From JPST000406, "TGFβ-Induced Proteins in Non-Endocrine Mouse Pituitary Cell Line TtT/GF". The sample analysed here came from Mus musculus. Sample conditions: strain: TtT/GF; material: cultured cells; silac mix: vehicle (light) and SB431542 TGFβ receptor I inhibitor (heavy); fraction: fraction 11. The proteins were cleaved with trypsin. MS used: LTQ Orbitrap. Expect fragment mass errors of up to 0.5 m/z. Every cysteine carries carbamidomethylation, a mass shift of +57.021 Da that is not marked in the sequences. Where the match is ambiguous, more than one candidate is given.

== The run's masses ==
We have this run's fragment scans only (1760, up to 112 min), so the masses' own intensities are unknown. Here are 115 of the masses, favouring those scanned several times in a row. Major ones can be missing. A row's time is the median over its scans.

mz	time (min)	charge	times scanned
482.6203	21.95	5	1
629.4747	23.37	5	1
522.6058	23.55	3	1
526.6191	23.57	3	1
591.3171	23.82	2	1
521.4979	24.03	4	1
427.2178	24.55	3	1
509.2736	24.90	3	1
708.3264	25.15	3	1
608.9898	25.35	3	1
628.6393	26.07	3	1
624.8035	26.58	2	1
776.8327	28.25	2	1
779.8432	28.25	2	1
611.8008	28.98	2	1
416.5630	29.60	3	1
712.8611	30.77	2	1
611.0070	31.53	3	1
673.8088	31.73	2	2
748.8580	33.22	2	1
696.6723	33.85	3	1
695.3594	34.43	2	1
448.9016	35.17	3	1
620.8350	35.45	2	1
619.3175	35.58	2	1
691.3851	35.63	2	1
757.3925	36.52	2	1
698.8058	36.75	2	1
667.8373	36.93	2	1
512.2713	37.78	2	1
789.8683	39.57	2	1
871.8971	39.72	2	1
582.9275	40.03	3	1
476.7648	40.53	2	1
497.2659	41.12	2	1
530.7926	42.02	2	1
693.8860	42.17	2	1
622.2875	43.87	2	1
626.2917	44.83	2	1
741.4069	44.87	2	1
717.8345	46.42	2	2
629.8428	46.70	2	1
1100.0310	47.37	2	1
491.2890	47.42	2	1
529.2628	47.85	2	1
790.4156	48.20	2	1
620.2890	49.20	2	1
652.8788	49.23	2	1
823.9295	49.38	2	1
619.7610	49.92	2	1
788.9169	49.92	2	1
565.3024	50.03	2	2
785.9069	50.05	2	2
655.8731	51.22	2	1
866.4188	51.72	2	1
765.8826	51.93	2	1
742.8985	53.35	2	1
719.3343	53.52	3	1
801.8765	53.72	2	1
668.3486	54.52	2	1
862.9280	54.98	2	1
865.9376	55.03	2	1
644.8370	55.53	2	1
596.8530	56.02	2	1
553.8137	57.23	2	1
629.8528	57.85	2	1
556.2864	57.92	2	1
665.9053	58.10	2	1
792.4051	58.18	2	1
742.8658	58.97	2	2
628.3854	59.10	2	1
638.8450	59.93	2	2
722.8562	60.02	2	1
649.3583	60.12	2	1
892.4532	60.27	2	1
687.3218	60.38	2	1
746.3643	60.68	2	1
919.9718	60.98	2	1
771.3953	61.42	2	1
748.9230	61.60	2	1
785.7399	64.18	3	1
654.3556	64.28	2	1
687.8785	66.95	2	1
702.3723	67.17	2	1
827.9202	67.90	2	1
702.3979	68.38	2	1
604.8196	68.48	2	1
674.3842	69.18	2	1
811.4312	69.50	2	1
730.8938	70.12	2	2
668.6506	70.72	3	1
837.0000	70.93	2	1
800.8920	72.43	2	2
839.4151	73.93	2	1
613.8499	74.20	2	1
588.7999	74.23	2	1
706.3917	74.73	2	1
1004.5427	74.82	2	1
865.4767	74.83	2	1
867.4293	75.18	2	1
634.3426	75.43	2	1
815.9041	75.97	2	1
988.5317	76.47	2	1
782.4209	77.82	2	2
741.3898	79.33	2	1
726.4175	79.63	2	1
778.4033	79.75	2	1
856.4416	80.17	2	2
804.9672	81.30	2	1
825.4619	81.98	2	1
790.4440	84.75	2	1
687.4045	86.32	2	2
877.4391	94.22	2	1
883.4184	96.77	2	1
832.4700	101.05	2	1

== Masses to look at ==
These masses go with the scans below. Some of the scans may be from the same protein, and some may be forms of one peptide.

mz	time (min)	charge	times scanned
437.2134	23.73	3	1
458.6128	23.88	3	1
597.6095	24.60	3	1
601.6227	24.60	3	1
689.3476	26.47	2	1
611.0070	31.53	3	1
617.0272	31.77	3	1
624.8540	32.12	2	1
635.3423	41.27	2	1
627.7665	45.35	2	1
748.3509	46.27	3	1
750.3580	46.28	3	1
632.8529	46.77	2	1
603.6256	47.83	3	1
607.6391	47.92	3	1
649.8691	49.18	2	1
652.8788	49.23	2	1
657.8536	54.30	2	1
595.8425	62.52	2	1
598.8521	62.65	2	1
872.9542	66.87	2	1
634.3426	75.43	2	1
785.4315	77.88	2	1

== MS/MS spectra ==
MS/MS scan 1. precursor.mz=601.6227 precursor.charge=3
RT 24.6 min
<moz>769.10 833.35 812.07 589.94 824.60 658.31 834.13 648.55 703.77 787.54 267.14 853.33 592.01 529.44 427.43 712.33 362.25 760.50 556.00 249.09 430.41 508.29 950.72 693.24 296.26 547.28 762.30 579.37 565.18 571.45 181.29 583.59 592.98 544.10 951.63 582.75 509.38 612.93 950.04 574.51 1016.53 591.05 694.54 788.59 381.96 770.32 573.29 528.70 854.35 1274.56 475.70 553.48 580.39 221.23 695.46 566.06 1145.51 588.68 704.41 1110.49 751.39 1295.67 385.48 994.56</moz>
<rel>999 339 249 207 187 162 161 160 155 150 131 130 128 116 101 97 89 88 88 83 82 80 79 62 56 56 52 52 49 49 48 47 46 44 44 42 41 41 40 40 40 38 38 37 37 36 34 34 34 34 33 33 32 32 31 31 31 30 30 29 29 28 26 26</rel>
Potential peptides: {"HELQANCYEEVK[Label:13C(6)]DR[Label:13C(6)]": 0.99}
Source protein: Cofilin-1 (Cfl1, P18760)
Peak annotations: 181.29 y1, 296.26 y2, 430.41 y3, 529.44 y4, 658.31 y5, 787.54 y6, 950.72 y7, 1110.49 y8, 556.00 y8²⁺, 612.93 y9²⁺, 1295.67 y10, 648.55 y10²⁺, 712.33 y11²⁺, 769.10 y12²⁺, 833.35 y13²⁺, 267.14 b2, 508.29 b4, 579.37 b5, 693.24 b6, 853.33 b7, 427.43 b7²⁺, 1016.53 b8, 1145.51 b9, 573.29 b9²⁺, 1274.56 b10, 812.07 b13²⁺, 824.60 y13-H2O²⁺, 249.09 b2-H2O, 362.25 b3-H2O, 703.77 y11-H2O²⁺ or y11-NH3²⁺, 788.59 y6 iso1, 854.35 b7 iso1, 951.63 y7 iso1

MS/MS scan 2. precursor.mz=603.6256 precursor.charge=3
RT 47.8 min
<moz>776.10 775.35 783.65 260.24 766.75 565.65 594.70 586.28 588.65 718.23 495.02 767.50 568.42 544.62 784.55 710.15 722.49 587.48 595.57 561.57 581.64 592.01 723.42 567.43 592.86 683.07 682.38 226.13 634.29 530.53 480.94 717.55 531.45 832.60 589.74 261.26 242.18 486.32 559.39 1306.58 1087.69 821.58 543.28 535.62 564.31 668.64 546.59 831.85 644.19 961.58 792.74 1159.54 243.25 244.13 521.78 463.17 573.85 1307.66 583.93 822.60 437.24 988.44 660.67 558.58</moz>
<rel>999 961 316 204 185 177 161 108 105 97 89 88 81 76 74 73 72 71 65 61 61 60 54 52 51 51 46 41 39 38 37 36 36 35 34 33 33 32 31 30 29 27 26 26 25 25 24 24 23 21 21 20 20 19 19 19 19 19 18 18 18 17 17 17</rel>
Potential peptides: {"DKFNECGHVLYADIK": 0.99}
Source protein: Heterogeneous nuclear ribonucleoprotein M (Hnrnpm, Q9D0E1)
Peak annotations: 260.24 y2, 722.49 y6, 821.58 y7, 588.65 y10²⁺, 783.65 y13²⁺, 565.65 y14³⁺, 634.29 b5, 988.44 b8, 495.02 b8²⁺, 682.38 b11²⁺, 718.23 b12²⁺, 775.35 b13²⁺, 831.85 b14²⁺, 242.18 y2-H2O, 226.13 b2-H2O, 766.75 b13-H2O²⁺ or b13-NH3²⁺

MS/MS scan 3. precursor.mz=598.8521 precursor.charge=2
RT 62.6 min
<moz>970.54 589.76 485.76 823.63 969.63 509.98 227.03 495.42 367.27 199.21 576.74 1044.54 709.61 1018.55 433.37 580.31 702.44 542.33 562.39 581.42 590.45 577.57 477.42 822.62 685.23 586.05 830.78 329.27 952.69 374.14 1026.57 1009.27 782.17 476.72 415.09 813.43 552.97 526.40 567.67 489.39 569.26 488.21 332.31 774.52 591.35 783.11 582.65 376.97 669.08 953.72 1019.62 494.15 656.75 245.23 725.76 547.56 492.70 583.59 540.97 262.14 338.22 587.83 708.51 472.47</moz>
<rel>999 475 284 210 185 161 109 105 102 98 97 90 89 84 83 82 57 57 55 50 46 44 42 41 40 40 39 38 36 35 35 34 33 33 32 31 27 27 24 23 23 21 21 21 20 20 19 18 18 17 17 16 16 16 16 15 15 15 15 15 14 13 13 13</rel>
Potential peptides: {"LLFNDVQTLK[Label:13C(6)]": 0.99}
Source protein: Plectin (Plec, Q9QXS1)
Peak annotations: 367.27 y3, 495.42 y4, 709.61 y6, 823.63 y7, 970.54 y8, 485.76 y8²⁺, 542.33 y9²⁺, 227.03 b2, 374.14 b3, 488.21 b4, 702.44 b6, 1044.54 b9, 952.69 y8-H2O, 813.43 b7-NH3, 1026.57 b9-H2O, 199.21 a2, 589.76 parent-H2O²⁺, 953.72 y8-H2O iso1

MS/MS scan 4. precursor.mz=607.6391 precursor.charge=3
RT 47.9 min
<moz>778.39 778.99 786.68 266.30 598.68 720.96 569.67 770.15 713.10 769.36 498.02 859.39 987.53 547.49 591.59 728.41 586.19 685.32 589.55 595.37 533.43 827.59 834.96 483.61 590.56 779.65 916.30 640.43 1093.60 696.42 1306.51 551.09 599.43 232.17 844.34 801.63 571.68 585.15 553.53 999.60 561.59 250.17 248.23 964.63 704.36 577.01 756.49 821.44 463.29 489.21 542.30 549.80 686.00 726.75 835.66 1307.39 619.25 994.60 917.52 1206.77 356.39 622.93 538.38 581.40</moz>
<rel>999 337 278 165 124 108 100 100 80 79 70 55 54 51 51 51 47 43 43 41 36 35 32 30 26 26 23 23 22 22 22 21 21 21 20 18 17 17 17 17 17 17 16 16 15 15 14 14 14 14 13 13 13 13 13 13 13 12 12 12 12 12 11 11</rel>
Potential peptides: {"DK[Label:13C(6)]FNECGHVLYADIK[Label:13C(6)]": 0.99}
Source protein: Heterogeneous nuclear ribonucleoprotein M (Hnrnpm, Q9D0E1)
Peak annotations: 266.30 y2, 728.41 y6, 827.59 y7, 591.59 y10²⁺, 713.10 y12²⁺, 786.68 y13²⁺, 569.67 y14³⁺, 640.43 b5, 498.02 b8²⁺, 1093.60 b9, 547.49 b9²⁺, 685.32 b11²⁺, 720.96 b12²⁺, 778.39 b13²⁺, 834.96 b14²⁺, 232.17 b2-H2O, 769.36 b13-H2O²⁺

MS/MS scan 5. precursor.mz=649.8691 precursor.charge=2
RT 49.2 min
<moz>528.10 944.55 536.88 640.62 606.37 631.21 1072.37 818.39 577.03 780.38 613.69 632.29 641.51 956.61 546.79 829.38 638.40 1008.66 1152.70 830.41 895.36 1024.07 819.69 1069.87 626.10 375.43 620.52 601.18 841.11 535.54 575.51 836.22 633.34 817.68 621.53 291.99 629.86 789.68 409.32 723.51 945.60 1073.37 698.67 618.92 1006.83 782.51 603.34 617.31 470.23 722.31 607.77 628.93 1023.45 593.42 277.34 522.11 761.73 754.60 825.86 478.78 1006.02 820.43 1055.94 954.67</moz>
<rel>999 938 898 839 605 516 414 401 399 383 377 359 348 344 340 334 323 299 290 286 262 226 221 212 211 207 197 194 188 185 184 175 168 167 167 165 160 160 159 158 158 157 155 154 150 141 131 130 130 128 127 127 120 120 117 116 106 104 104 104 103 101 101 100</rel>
Potential peptides: {"ILQDGGLQVVEK": 0.99}
Source protein: D-3-phosphoglycerate dehydrogenase (Phgdh, Q61753)
Peak annotations: 375.43 y3, 829.38 y8, 944.55 y9, 1072.37 y10, 536.88 y10²⁺, 593.42 y11²⁺, 470.23 b4, 1023.45 b10, 1152.70 b11, 640.62 parent-H2O²⁺, 945.60 y9 iso1, 1073.37 y10 iso1

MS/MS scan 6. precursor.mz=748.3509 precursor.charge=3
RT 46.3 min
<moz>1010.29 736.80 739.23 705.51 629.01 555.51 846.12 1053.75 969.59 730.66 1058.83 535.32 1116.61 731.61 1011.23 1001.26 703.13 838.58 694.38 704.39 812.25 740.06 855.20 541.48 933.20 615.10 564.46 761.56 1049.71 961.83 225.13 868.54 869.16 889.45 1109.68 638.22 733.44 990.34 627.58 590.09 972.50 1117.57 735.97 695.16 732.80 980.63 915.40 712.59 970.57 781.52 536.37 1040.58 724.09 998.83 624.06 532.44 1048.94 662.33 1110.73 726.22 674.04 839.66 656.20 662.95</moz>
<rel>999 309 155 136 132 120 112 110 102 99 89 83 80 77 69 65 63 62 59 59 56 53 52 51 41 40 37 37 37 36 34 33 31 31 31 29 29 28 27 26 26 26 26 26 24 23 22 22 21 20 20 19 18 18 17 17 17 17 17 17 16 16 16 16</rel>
Potential peptides: {"HSPGEITGPGGHFMTSDSSLTK": 0.99}
Source protein: Microtubule-associated protein 1A (Map1a, Q9QYR6)
Peak annotations: 535.32 y5, 838.58 y8, 969.59 y9, 1116.61 y10, 627.58 y11²⁺, 868.54 y17²⁺, 1010.29 y20²⁺, 1053.75 y21²⁺, 225.13 b2, 855.20 b17²⁺, 704.39 b7-H2O, 972.50 b11-H2O, 555.51 b12-H2O²⁺, 629.01 b13-H2O²⁺, 846.12 b17-H2O²⁺, 536.37 y5 iso1, 839.66 y8 iso1, 970.57 y9 iso1, 1117.57 y10 iso1

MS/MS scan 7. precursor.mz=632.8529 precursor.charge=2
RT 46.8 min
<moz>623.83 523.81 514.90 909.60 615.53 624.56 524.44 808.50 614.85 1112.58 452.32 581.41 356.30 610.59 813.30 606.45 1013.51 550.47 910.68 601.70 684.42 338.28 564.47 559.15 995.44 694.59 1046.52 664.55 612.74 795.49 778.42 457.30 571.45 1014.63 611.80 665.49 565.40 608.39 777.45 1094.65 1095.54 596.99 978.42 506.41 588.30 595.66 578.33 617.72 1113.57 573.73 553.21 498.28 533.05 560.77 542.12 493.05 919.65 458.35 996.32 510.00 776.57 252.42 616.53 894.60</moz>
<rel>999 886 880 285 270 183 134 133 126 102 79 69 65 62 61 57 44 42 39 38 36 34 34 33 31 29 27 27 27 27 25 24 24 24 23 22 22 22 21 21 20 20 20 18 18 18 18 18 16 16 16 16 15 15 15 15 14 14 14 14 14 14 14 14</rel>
Potential peptides: {"FAHTNIESLVK[Label:13C(6)]": 0.99}
Source protein: Protein disulfide-isomerase A3 (Pdia3, P27773)
Peak annotations: 452.32 y4, 581.41 y5, 694.59 y6, 808.50 y7, 909.60 y8, 1046.52 y9, 523.81 y9²⁺, 356.30 b3, 457.30 b4, 684.42 b6, 813.30 b7, 1013.51 b9, 1112.58 b10, 514.90 y9-H2O²⁺, 338.28 b3-H2O, 795.49 b7-H2O, 995.44 b9-H2O, 1094.65 b10-H2O, 623.83 parent-H2O²⁺, 624.56 parent-NH3²⁺, 910.68 y8 iso1, 996.32 b9-H2O iso1, 1014.63 b9 iso1, 1113.57 b10 iso1

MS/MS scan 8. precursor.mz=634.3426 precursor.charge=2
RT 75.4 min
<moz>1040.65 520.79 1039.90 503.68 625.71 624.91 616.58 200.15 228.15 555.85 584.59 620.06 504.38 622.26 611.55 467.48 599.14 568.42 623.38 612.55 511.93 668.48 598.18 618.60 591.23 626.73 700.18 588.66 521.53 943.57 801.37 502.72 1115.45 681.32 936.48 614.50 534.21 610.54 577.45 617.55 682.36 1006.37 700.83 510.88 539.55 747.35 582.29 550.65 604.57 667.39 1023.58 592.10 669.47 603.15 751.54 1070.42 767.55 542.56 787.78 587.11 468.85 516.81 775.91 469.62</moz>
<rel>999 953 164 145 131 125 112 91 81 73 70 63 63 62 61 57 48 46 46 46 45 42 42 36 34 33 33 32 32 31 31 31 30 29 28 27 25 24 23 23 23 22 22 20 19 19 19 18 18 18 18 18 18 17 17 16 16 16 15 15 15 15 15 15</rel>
Potential peptides: {"NLPFDLTWQK[Label:13C(6)]": 0.99}
Source protein: Myelin expression factor 2 (Myef2, Q8C854)
Peak annotations: 467.48 y3, 568.42 y4, 943.57 y7, 1040.65 y8, 520.79 y8²⁺, 577.45 y9²⁺, 228.15 b2, 801.37 b7, 1115.45 b9, 200.15 a2, 625.71 parent-H2O²⁺

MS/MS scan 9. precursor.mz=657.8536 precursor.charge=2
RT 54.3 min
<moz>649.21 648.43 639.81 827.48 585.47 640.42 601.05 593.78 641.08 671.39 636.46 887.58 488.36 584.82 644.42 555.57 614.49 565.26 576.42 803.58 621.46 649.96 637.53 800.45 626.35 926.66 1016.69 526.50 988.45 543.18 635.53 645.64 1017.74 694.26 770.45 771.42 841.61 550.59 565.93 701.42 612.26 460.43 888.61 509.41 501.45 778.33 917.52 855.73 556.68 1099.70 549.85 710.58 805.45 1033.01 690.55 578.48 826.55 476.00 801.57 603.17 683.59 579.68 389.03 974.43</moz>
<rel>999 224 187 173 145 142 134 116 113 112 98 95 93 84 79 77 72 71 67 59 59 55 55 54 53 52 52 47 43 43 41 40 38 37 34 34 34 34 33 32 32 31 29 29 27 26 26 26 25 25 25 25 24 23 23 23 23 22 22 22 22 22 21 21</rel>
Potential peptides: {"GFALVGVGSEASSK[Label:13C(6)]": 0.99}
Source protein: Cleavage and polyadenylation specificity factor subunit 6 (Cpsf6, Q6NVF9)
Peak annotations: 614.49 y6, 671.39 y7, 827.48 y9, 488.36 b5, 644.42 b7, 701.42 b8, 917.52 b10, 509.41 y5-H2O, 626.35 b7-H2O, 460.43 a5, 649.21 parent-H2O²⁺

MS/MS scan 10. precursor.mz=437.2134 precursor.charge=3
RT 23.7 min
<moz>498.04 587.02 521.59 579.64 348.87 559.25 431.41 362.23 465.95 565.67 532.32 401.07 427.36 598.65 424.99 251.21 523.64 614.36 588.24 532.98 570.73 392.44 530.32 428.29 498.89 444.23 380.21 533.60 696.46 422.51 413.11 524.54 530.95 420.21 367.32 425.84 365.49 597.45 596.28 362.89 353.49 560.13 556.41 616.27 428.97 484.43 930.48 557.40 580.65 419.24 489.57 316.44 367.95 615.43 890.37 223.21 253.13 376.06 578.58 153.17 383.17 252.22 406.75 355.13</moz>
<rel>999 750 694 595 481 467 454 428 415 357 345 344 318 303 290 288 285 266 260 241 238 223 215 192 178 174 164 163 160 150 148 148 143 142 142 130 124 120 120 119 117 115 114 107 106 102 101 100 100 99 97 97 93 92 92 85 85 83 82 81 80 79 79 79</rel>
Potential peptides: {"HLEFSHDQYK[Label:13C(6)]": 0.99}
Source protein: N-acetylneuraminate-9-phosphate synthase (Nans, Q99J77)
Peak annotations: 153.17 y1, 316.44 y2, 444.23 y3, 559.25 y4, 696.46 y5, 348.87 y5²⁺, 392.44 y6²⁺, 930.48 y7, 465.95 y7²⁺, 530.32 y8²⁺, 587.02 y9²⁺, 251.21 b2, 380.21 b3, 614.36 b5, 498.04 b8²⁺, 579.64 b9²⁺, 383.17 y6-H2O²⁺, 362.23 b3-H2O, 367.32 b6-H2O²⁺, 431.41 parent-H2O³⁺, 560.13 y4 iso1, 615.43 b5 iso1

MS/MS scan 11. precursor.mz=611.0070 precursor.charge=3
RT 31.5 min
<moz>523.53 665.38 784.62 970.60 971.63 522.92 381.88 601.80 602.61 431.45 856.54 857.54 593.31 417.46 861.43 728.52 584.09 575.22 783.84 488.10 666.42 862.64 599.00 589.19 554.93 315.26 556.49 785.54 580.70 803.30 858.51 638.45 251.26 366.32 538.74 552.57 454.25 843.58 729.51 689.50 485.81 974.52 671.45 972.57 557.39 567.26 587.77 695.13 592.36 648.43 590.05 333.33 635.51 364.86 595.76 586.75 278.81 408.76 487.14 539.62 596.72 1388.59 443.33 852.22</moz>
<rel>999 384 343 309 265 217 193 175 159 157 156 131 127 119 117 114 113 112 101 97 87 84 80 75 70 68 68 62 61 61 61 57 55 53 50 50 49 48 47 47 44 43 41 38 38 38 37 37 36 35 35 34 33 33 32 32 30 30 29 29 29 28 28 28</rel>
Potential peptides: {"ARPEPNPVIEGDLKPAK": 0.99}
Source protein: NADH dehydrogenase [ubiquinone] 1 alpha subcomplex subunit 8 (Ndufa8, Q9DCJ5)
Peak annotations: 315.26 y3, 443.33 y4, 556.49 y5, 278.81 y5²⁺, 671.45 y6, 728.52 y7, 364.86 y7²⁺, 970.60 y9, 485.81 y9²⁺, 584.09 y11²⁺, 689.50 y13²⁺, 454.25 b4, 665.38 b6, 333.33 b6²⁺, 381.88 b7²⁺, 861.43 b8, 431.45 b8²⁺, 974.52 b9, 488.10 b9²⁺, 552.57 b10²⁺, 638.45 b12²⁺, 695.13 b13²⁺, 648.43 b6-NH3, 575.22 y11-H2O²⁺ or y11-NH3²⁺, 666.42 b6 iso1, 729.51 y7 iso1

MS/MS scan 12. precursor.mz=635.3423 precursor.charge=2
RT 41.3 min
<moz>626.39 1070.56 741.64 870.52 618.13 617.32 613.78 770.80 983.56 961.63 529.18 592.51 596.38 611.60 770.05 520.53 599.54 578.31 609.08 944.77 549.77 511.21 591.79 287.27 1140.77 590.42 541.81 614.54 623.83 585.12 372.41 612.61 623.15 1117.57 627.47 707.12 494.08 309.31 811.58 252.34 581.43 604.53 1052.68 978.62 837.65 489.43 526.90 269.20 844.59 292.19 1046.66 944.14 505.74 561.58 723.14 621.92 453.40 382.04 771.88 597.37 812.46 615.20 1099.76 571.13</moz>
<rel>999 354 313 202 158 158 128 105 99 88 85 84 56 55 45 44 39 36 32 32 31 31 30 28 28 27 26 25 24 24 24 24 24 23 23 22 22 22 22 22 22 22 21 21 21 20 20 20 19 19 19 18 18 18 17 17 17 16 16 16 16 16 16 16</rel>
Potential peptides: {"AQSLEPYGTGLK[Label:13C(6)]": 0.99}
Source protein: KN motif and ankyrin repeat domain-containing protein 2 (Kank2, Q8BX02)
Peak annotations: 741.64 y7, 870.52 y8, 983.56 y9, 1070.56 y10, 287.27 b3, 529.18 b5, 1117.57 b11, 1052.68 y10-H2O, 511.21 b5-H2O, 372.41 a4

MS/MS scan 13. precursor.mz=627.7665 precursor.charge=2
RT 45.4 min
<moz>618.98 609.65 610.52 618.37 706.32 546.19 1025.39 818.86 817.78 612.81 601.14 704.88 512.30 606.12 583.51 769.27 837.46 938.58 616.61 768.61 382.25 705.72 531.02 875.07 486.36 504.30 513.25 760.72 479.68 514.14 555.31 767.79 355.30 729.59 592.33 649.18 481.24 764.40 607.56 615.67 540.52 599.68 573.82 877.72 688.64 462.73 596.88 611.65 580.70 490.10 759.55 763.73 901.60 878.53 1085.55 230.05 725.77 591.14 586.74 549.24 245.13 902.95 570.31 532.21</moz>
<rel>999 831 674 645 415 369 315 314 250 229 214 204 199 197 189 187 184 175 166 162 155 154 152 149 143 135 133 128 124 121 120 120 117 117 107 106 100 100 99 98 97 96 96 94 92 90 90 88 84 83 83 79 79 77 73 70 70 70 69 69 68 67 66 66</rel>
Potential peptides: {"DNSTMGYMMAK[Label:13C(6)]": 0.99}
Source protein: Heat shock protein HSP 90-beta (Hsp90ab1, P11499)
Peak annotations: 355.30 y3, 486.36 y4, 649.18 y5, 706.32 y6, 837.46 y7, 938.58 y8, 1025.39 y9, 570.31 y10²⁺, 230.05 b2, 549.24 b5, 606.12 b6, 769.27 b7, 1085.55 b10-NH3, 618.98 parent-H2O²⁺

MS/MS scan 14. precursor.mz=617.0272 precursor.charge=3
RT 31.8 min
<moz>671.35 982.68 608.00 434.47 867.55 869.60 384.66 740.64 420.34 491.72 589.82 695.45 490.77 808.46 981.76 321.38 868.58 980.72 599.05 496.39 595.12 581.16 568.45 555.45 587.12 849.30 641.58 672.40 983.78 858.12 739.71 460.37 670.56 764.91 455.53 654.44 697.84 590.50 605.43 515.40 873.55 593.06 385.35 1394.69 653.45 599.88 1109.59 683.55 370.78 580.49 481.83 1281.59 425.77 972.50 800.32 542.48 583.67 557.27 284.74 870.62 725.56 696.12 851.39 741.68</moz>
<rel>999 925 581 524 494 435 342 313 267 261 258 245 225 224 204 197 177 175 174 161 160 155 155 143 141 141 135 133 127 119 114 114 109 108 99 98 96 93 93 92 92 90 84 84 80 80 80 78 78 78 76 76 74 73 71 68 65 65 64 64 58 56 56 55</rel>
Potential peptides: {"AR[Label:13C(6)]PEPNPVIEGDLK[Label:13C(6)]PAK[Label:13C(6)]": 0.99}
Source protein: NADH dehydrogenase [ubiquinone] 1 alpha subcomplex subunit 8 (Ndufa8, Q9DCJ5)
Peak annotations: 321.38 y3, 455.53 y4, 568.45 y5, 683.55 y6, 740.64 y7, 370.78 y7²⁺, 869.60 y8, 982.68 y9, 491.72 y9²⁺, 589.82 y11²⁺, 695.45 y13²⁺, 808.46 y15²⁺, 460.37 b4, 557.27 b5, 671.35 b6, 384.66 b7²⁺, 867.55 b8, 434.47 b8²⁺, 980.72 b9, 490.77 b9²⁺, 1109.59 b10, 555.45 b10²⁺, 1281.59 b12, 641.58 b12²⁺, 1394.69 b13, 697.84 b13²⁺, 764.91 b14²⁺, 849.30 b16²⁺, 581.16 y11-H2O²⁺, 653.45 b6-H2O, 654.44 b6-NH3, 481.83 b9-H2O²⁺, 672.40 b6 iso1, 741.68 y7 iso1, 868.58 b8 iso1, 870.62 y8 iso1, 983.78 y9 iso1

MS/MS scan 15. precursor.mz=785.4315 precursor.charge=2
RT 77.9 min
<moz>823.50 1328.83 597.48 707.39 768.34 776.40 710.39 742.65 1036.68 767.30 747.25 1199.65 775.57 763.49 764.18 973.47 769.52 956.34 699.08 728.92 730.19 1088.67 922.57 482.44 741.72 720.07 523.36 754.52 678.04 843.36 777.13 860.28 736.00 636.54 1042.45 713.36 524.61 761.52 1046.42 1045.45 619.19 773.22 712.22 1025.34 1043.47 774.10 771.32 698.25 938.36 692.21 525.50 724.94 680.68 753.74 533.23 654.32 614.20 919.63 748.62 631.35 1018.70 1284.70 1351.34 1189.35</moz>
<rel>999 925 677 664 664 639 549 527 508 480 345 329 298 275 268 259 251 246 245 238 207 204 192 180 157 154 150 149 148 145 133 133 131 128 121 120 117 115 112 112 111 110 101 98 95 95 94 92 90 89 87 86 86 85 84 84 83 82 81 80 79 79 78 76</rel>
Potential peptides: {"IQEYNVLLDTLSR[Label:13C(6)]": 0.99}
Source protein: Alpha-2-macroglobulin receptor-associated protein (Lrpap1, P55302)
Peak annotations: 482.44 y4, 597.48 y5, 710.39 y6, 823.50 y7, 922.57 y8, 1036.68 y9, 1199.65 y10, 1328.83 y11, 728.92 y12²⁺, 747.25 b6, 860.28 b7, 973.47 b8, 1088.67 b9, 1189.35 b10, 1018.70 y9-H2O, 631.35 b5-NH3, 843.36 b7-NH3, 1284.70 b11-H2O, 776.40 parent-H2O²⁺

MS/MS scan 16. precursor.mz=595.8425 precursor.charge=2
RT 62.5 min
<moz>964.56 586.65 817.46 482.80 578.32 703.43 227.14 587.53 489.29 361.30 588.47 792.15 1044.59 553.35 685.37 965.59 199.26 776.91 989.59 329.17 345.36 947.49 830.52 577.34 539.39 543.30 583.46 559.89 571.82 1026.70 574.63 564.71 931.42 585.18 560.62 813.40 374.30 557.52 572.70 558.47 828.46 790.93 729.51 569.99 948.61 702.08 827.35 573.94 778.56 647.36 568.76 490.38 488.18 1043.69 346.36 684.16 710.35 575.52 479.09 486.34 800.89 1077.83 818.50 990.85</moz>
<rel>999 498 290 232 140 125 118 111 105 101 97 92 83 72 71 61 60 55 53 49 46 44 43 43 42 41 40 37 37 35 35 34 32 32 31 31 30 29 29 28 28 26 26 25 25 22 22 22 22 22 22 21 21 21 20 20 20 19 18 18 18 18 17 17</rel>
Compared with scan 3, the neutral mass is about 6.02 Da lighter. The peaks in common include that scan's b2, b3, b4 and b9. Moved by the same mass: scan 3's y3 to 361.30, y4 to 489.29, y6 to 703.43, y7 to 817.46, y8 to 964.56.
Potential peptides: {"LLFNDVQTLK": 0.99}
Source protein: Plectin (Plec, Q9QXS1)
Peak annotations: 361.30 y3, 489.29 y4, 703.43 y6, 817.46 y7, 964.56 y8, 482.80 y8²⁺, 539.39 y9²⁺, 227.14 b2, 374.30 b3, 488.18 b4, 830.52 b7, 931.42 b8, 1044.59 b9, 947.49 y8-NH3, 813.40 b7-NH3, 199.26 a2, 586.65 parent-H2O²⁺, 490.38 y4 iso1, 818.50 y7 iso1, 948.61 y8-NH3 iso1, 965.59 y8 iso1

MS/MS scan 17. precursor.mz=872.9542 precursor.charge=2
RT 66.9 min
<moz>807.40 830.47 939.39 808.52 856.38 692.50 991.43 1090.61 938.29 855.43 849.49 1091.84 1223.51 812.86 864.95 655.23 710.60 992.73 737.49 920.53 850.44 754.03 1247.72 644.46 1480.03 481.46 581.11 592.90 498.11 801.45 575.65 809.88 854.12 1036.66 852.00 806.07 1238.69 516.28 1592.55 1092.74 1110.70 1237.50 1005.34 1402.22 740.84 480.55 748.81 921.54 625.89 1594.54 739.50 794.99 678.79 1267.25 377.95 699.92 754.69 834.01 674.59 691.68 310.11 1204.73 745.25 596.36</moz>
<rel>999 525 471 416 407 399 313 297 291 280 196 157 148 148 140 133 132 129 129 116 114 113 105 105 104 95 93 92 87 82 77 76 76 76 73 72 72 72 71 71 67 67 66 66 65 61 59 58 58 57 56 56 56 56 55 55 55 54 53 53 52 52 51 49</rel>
Potential peptides: {"FMQTFVLAPEGSVANK[Label:13C(6)]": 0.90}
Source protein: Ras GTPase-activating protein-binding protein 1 (G3bp1, P97855)
Peak annotations: 581.11 y6, 710.60 y7, 807.40 y8, 991.43 y10, 1090.61 y11, 1237.50 y12, 655.23 b5, 754.03 b6, 938.29 b8, 1592.55 b15, 737.49 b6-NH3, 849.49 b7-H2O, 920.53 b8-H2O, 808.52 y8 iso1

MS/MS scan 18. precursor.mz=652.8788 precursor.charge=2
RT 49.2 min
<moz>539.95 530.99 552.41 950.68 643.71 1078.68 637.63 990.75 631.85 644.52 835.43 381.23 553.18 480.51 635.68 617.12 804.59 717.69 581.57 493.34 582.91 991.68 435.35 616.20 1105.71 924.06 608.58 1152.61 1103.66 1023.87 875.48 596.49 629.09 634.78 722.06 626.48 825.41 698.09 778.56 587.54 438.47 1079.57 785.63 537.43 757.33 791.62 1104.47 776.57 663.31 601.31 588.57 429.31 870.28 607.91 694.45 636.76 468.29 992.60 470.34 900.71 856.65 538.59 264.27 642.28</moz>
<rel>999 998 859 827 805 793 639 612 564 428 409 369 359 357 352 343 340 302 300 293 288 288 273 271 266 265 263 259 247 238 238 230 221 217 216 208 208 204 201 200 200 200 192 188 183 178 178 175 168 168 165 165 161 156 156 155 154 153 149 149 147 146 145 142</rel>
Compared with scan 5, this peptide measures about 6.02 Da heavier. Recurring here: scan 5's b4 and b11. Moved by the same mass, divided by the ion's charge: that scan's y3 to 381.23, y8 to 835.43, y9 to 950.68, y10 to 1078.68, y10²⁺ to 539.95.
Potential peptides: {"ILQDGGLQVVEK[Label:13C(6)]": 0.99}
Source protein: D-3-phosphoglycerate dehydrogenase (Phgdh, Q61753)
Peak annotations: 381.23 y3, 480.51 y4, 608.58 y5, 778.56 y7, 835.43 y8, 950.68 y9, 1078.68 y10, 539.95 y10²⁺, 596.49 y11²⁺, 470.34 b4, 825.41 b8, 1152.61 b11, 264.27 y2-H2O, 643.71 parent-H2O²⁺, 1079.57 y10 iso1

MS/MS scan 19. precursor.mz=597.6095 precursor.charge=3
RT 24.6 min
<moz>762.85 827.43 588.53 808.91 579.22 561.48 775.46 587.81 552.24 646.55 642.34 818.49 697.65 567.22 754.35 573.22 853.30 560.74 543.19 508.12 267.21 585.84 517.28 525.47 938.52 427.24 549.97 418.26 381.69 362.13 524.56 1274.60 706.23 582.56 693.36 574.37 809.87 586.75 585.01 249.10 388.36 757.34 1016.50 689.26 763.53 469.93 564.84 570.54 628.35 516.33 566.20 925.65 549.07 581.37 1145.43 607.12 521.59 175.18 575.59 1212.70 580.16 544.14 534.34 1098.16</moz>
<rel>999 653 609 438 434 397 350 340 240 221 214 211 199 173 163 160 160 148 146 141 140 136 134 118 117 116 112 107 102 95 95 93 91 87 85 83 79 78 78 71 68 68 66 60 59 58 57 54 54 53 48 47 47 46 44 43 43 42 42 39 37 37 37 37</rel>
Compared with scan 1, this peptide measures about 12.04 Da lighter. The peaks in common include scan 1's b5, b6, b7, b7²⁺, b8, b9, b9²⁺ and b10. Moved by the same mass: scan 1's y3 to 418.26, y4 to 517.28, y5 to 646.55, y6 to 775.46, y7 to 938.52.
Potential peptides: {"HELQANCYEEVKDR": 0.99}
Source protein: Cofilin-1 (Cfl1, P18760)
Peak annotations: 175.18 y1, 418.26 y3, 517.28 y4, 646.55 y5, 775.46 y6, 388.36 y6²⁺, 938.52 y7, 469.93 y7²⁺, 549.97 y8²⁺, 1212.70 y9, 607.12 y9²⁺, 642.34 y10²⁺, 706.23 y11²⁺, 762.85 y12²⁺, 827.43 y13²⁺, 552.24 y13³⁺, 267.21 b2, 508.12 b4, 579.22 b5, 693.36 b6, 853.30 b7, 427.24 b7²⁺, 1016.50 b8, 1145.43 b9, 573.22 b9²⁺, 1274.60 b10, 808.91 b13²⁺, 628.35 y5-H2O, 757.34 y6-H2O, 818.49 y13-H2O²⁺, 249.10 b2-H2O, 362.13 b3-H2O, 754.35 y12-NH3²⁺ or y12-H2O²⁺, 580.16 b5 iso1

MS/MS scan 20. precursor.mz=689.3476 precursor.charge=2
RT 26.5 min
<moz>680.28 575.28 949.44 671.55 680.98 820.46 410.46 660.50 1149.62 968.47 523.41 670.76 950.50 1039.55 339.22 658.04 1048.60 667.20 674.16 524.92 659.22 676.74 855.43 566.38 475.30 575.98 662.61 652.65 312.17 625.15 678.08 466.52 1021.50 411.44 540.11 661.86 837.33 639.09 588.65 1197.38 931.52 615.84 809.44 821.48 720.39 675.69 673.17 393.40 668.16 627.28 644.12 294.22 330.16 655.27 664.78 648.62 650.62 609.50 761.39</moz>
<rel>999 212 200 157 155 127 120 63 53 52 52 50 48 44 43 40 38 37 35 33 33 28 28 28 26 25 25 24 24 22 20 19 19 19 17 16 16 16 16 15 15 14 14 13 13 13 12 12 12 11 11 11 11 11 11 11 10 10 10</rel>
Potential peptides: {"EVTVECHIAGTR[Label:13C(6)]": 0.99}
Source protein: Sodium/potassium-transporting ATPase subunit beta-3 (Atp1b3, P97370)
Peak annotations: 339.22 y3, 410.46 y4, 523.41 y5, 660.50 y6, 820.46 y7, 949.44 y8, 475.30 y8²⁺, 1048.60 y9, 524.92 y9²⁺, 1149.62 y10, 575.28 y10²⁺, 855.43 b7, 968.47 b8, 1039.55 b9, 566.38 y10-H2O²⁺, 312.17 b3-H2O, 680.28 parent-H2O²⁺, 411.44 y4 iso1, 821.48 y7 iso1

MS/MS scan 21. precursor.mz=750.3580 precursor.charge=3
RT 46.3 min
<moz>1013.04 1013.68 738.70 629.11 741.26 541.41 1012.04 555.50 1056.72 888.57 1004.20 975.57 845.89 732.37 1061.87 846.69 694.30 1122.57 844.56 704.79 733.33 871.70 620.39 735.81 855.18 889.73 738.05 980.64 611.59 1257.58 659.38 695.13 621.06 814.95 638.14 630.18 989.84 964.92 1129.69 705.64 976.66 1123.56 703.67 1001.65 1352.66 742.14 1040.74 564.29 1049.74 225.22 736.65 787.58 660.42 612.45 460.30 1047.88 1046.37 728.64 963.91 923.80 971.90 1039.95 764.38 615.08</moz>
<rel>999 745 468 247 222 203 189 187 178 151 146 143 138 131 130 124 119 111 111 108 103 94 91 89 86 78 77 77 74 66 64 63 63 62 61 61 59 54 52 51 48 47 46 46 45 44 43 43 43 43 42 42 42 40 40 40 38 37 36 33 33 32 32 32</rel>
Relative to scan 6, this peptide measures about 6.02 Da heavier. The peaks in common include scan 6's b2 and b17²⁺. Moved by the same mass, divided by the ion's charge: scan 6's y5 to 541.41, y8 to 844.56, y9 to 975.57, y10 to 1122.57, y17²⁺ to 871.70.
Potential peptides: {"HSPGEITGPGGHFMTSDSSLTK[Label:13C(6)]": 0.99}
Source protein: Microtubule-associated protein 1A (Map1a, Q9QYR6)
Peak annotations: 541.41 y5, 844.56 y8, 975.57 y9, 1122.57 y10, 735.81 y14²⁺, 764.38 y15²⁺, 814.95 y16²⁺, 871.70 y17²⁺, 1013.04 y20²⁺, 1056.72 y21²⁺, 704.79 y21³⁺, 225.22 b2, 564.29 b12²⁺, 703.67 b14²⁺, 855.18 b17²⁺, 1004.20 y20-H2O²⁺, 555.50 b12-H2O²⁺, 629.11 b13-H2O²⁺, 845.89 b17-H2O²⁺, 694.30 b14-H2O²⁺ or a7, 976.66 y9 iso1, 1123.56 y10 iso1

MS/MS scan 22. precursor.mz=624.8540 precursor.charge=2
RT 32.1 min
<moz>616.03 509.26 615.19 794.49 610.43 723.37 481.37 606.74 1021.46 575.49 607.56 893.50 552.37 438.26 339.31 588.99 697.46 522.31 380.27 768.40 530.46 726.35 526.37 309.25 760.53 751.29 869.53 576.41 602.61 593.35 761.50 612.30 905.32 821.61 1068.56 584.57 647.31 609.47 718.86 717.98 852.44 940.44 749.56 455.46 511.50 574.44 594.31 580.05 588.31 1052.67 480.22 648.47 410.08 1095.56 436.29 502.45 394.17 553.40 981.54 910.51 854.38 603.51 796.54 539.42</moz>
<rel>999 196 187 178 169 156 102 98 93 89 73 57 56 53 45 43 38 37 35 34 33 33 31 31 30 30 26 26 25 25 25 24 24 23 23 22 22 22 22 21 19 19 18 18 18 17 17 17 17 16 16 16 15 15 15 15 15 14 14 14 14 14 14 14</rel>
Potential peptides: {"QVQVALETAQR[Label:13C(6)]": 0.99}
Source protein: Plectin (Plec, Q9QXS1)
Peak annotations: 309.25 y2, 380.27 y3, 481.37 y4, 610.43 y5, 723.37 y6, 794.49 y7, 893.50 y8, 1021.46 y9, 526.37 b5, 768.40 b7, 869.53 b8, 1068.56 b10, 593.35 y5-NH3, 339.31 b3-NH3, 438.26 b4-NH3, 509.26 b5-NH3, 616.03 parent-H2O²⁺

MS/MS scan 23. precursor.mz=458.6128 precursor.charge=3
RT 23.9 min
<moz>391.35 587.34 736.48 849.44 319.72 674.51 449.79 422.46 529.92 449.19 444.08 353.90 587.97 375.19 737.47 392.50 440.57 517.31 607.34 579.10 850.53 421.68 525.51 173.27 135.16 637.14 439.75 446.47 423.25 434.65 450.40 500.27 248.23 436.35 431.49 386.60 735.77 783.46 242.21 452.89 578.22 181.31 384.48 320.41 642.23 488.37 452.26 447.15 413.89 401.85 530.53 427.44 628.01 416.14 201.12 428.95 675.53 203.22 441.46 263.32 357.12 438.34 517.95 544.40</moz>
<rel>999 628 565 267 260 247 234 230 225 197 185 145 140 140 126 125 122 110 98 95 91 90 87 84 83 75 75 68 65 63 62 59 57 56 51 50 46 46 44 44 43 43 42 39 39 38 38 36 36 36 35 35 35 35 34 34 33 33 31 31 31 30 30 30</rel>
Potential peptides: {"TVDR[Label:13C(6)]EELK[Label:13C(6)]PIR[Label:13C(6)]": 0.99}
Source protein: Carnitine O-palmitoyltransferase 1, liver isoform (Cpt1a, P97742)
Peak annotations: 181.31 y1, 391.35 y3, 525.51 y4, 319.72 y5²⁺, 384.48 y6²⁺, 449.19 y7²⁺, 529.92 y8²⁺, 353.90 y8³⁺, 587.34 y9²⁺, 637.14 y10²⁺, 201.12 b2, 607.34 b5, 736.48 b6, 849.44 b7, 173.27 a2, 392.50 y3 iso1, 737.47 b6 iso1, 850.53 b7 iso1

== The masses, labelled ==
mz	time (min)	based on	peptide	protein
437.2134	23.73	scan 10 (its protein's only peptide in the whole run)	HLEFSHDQYK[Label:13C(6)]	Nans (rests on one peptide)
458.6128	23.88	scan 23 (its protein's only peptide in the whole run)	TVDR[Label:13C(6)]EELK[Label:13C(6)]PIR[Label:13C(6)]	Cpt1a (rests on one peptide)
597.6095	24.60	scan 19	HELQANCYEEVKDR	Cfl1
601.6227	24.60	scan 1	HELQANCYEEVK[Label:13C(6)]DR[Label:13C(6)]	Cfl1
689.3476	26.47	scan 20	EVTVECHIAGTR[Label:13C(6)]	Atp1b3
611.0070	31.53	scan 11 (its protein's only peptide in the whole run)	ARPEPNPVIEGDLKPAK	Ndufa8 (rests on one peptide)
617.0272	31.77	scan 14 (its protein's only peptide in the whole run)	AR[Label:13C(6)]PEPNPVIEGDLK[Label:13C(6)]PAK[Label:13C(6)]	Ndufa8 (rests on one peptide)
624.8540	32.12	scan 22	QVQVALETAQR[Label:13C(6)]	Plec
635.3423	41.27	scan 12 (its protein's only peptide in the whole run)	AQSLEPYGTGLK[Label:13C(6)]	Kank2 (rests on one peptide)
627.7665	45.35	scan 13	DNSTMGYMMAK[Label:13C(6)]	Hsp90ab1
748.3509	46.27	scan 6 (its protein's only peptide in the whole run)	HSPGEITGPGGHFMTSDSSLTK	Map1a (rests on one peptide)
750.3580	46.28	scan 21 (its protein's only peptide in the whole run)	HSPGEITGPGGHFMTSDSSLTK[Label:13C(6)]	Map1a (rests on one peptide)
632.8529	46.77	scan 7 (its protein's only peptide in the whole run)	FAHTNIESLVK[Label:13C(6)]	Pdia3 (rests on one peptide)
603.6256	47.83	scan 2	DKFNECGHVLYADIK	Hnrnpm
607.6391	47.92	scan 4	DK[Label:13C(6)]FNECGHVLYADIK[Label:13C(6)]	Hnrnpm
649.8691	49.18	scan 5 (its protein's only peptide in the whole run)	ILQDGGLQVVEK	Phgdh (rests on one peptide)
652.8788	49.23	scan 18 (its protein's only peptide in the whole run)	ILQDGGLQVVEK[Label:13C(6)]	Phgdh (rests on one peptide)
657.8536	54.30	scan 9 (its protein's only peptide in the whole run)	GFALVGVGSEASSK[Label:13C(6)]	Cpsf6 (rests on one peptide)
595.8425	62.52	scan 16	LLFNDVQTLK	Plec
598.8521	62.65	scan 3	LLFNDVQTLK[Label:13C(6)]	Plec
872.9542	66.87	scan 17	FMQTFVLAPEGSVANK[Label:13C(6)]	G3bp1
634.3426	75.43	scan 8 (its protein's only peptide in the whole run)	NLPFDLTWQK[Label:13C(6)]	Myef2 (rests on one peptide)
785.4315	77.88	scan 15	IQEYNVLLDTLSR[Label:13C(6)]	Lrpap1

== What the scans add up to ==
- Scans 3, 16 and 22: 2 peptides of Plectin (Plec, Q9QXS1). These scans cover residues 599-608 and 1707-1717 of its 4691 residues.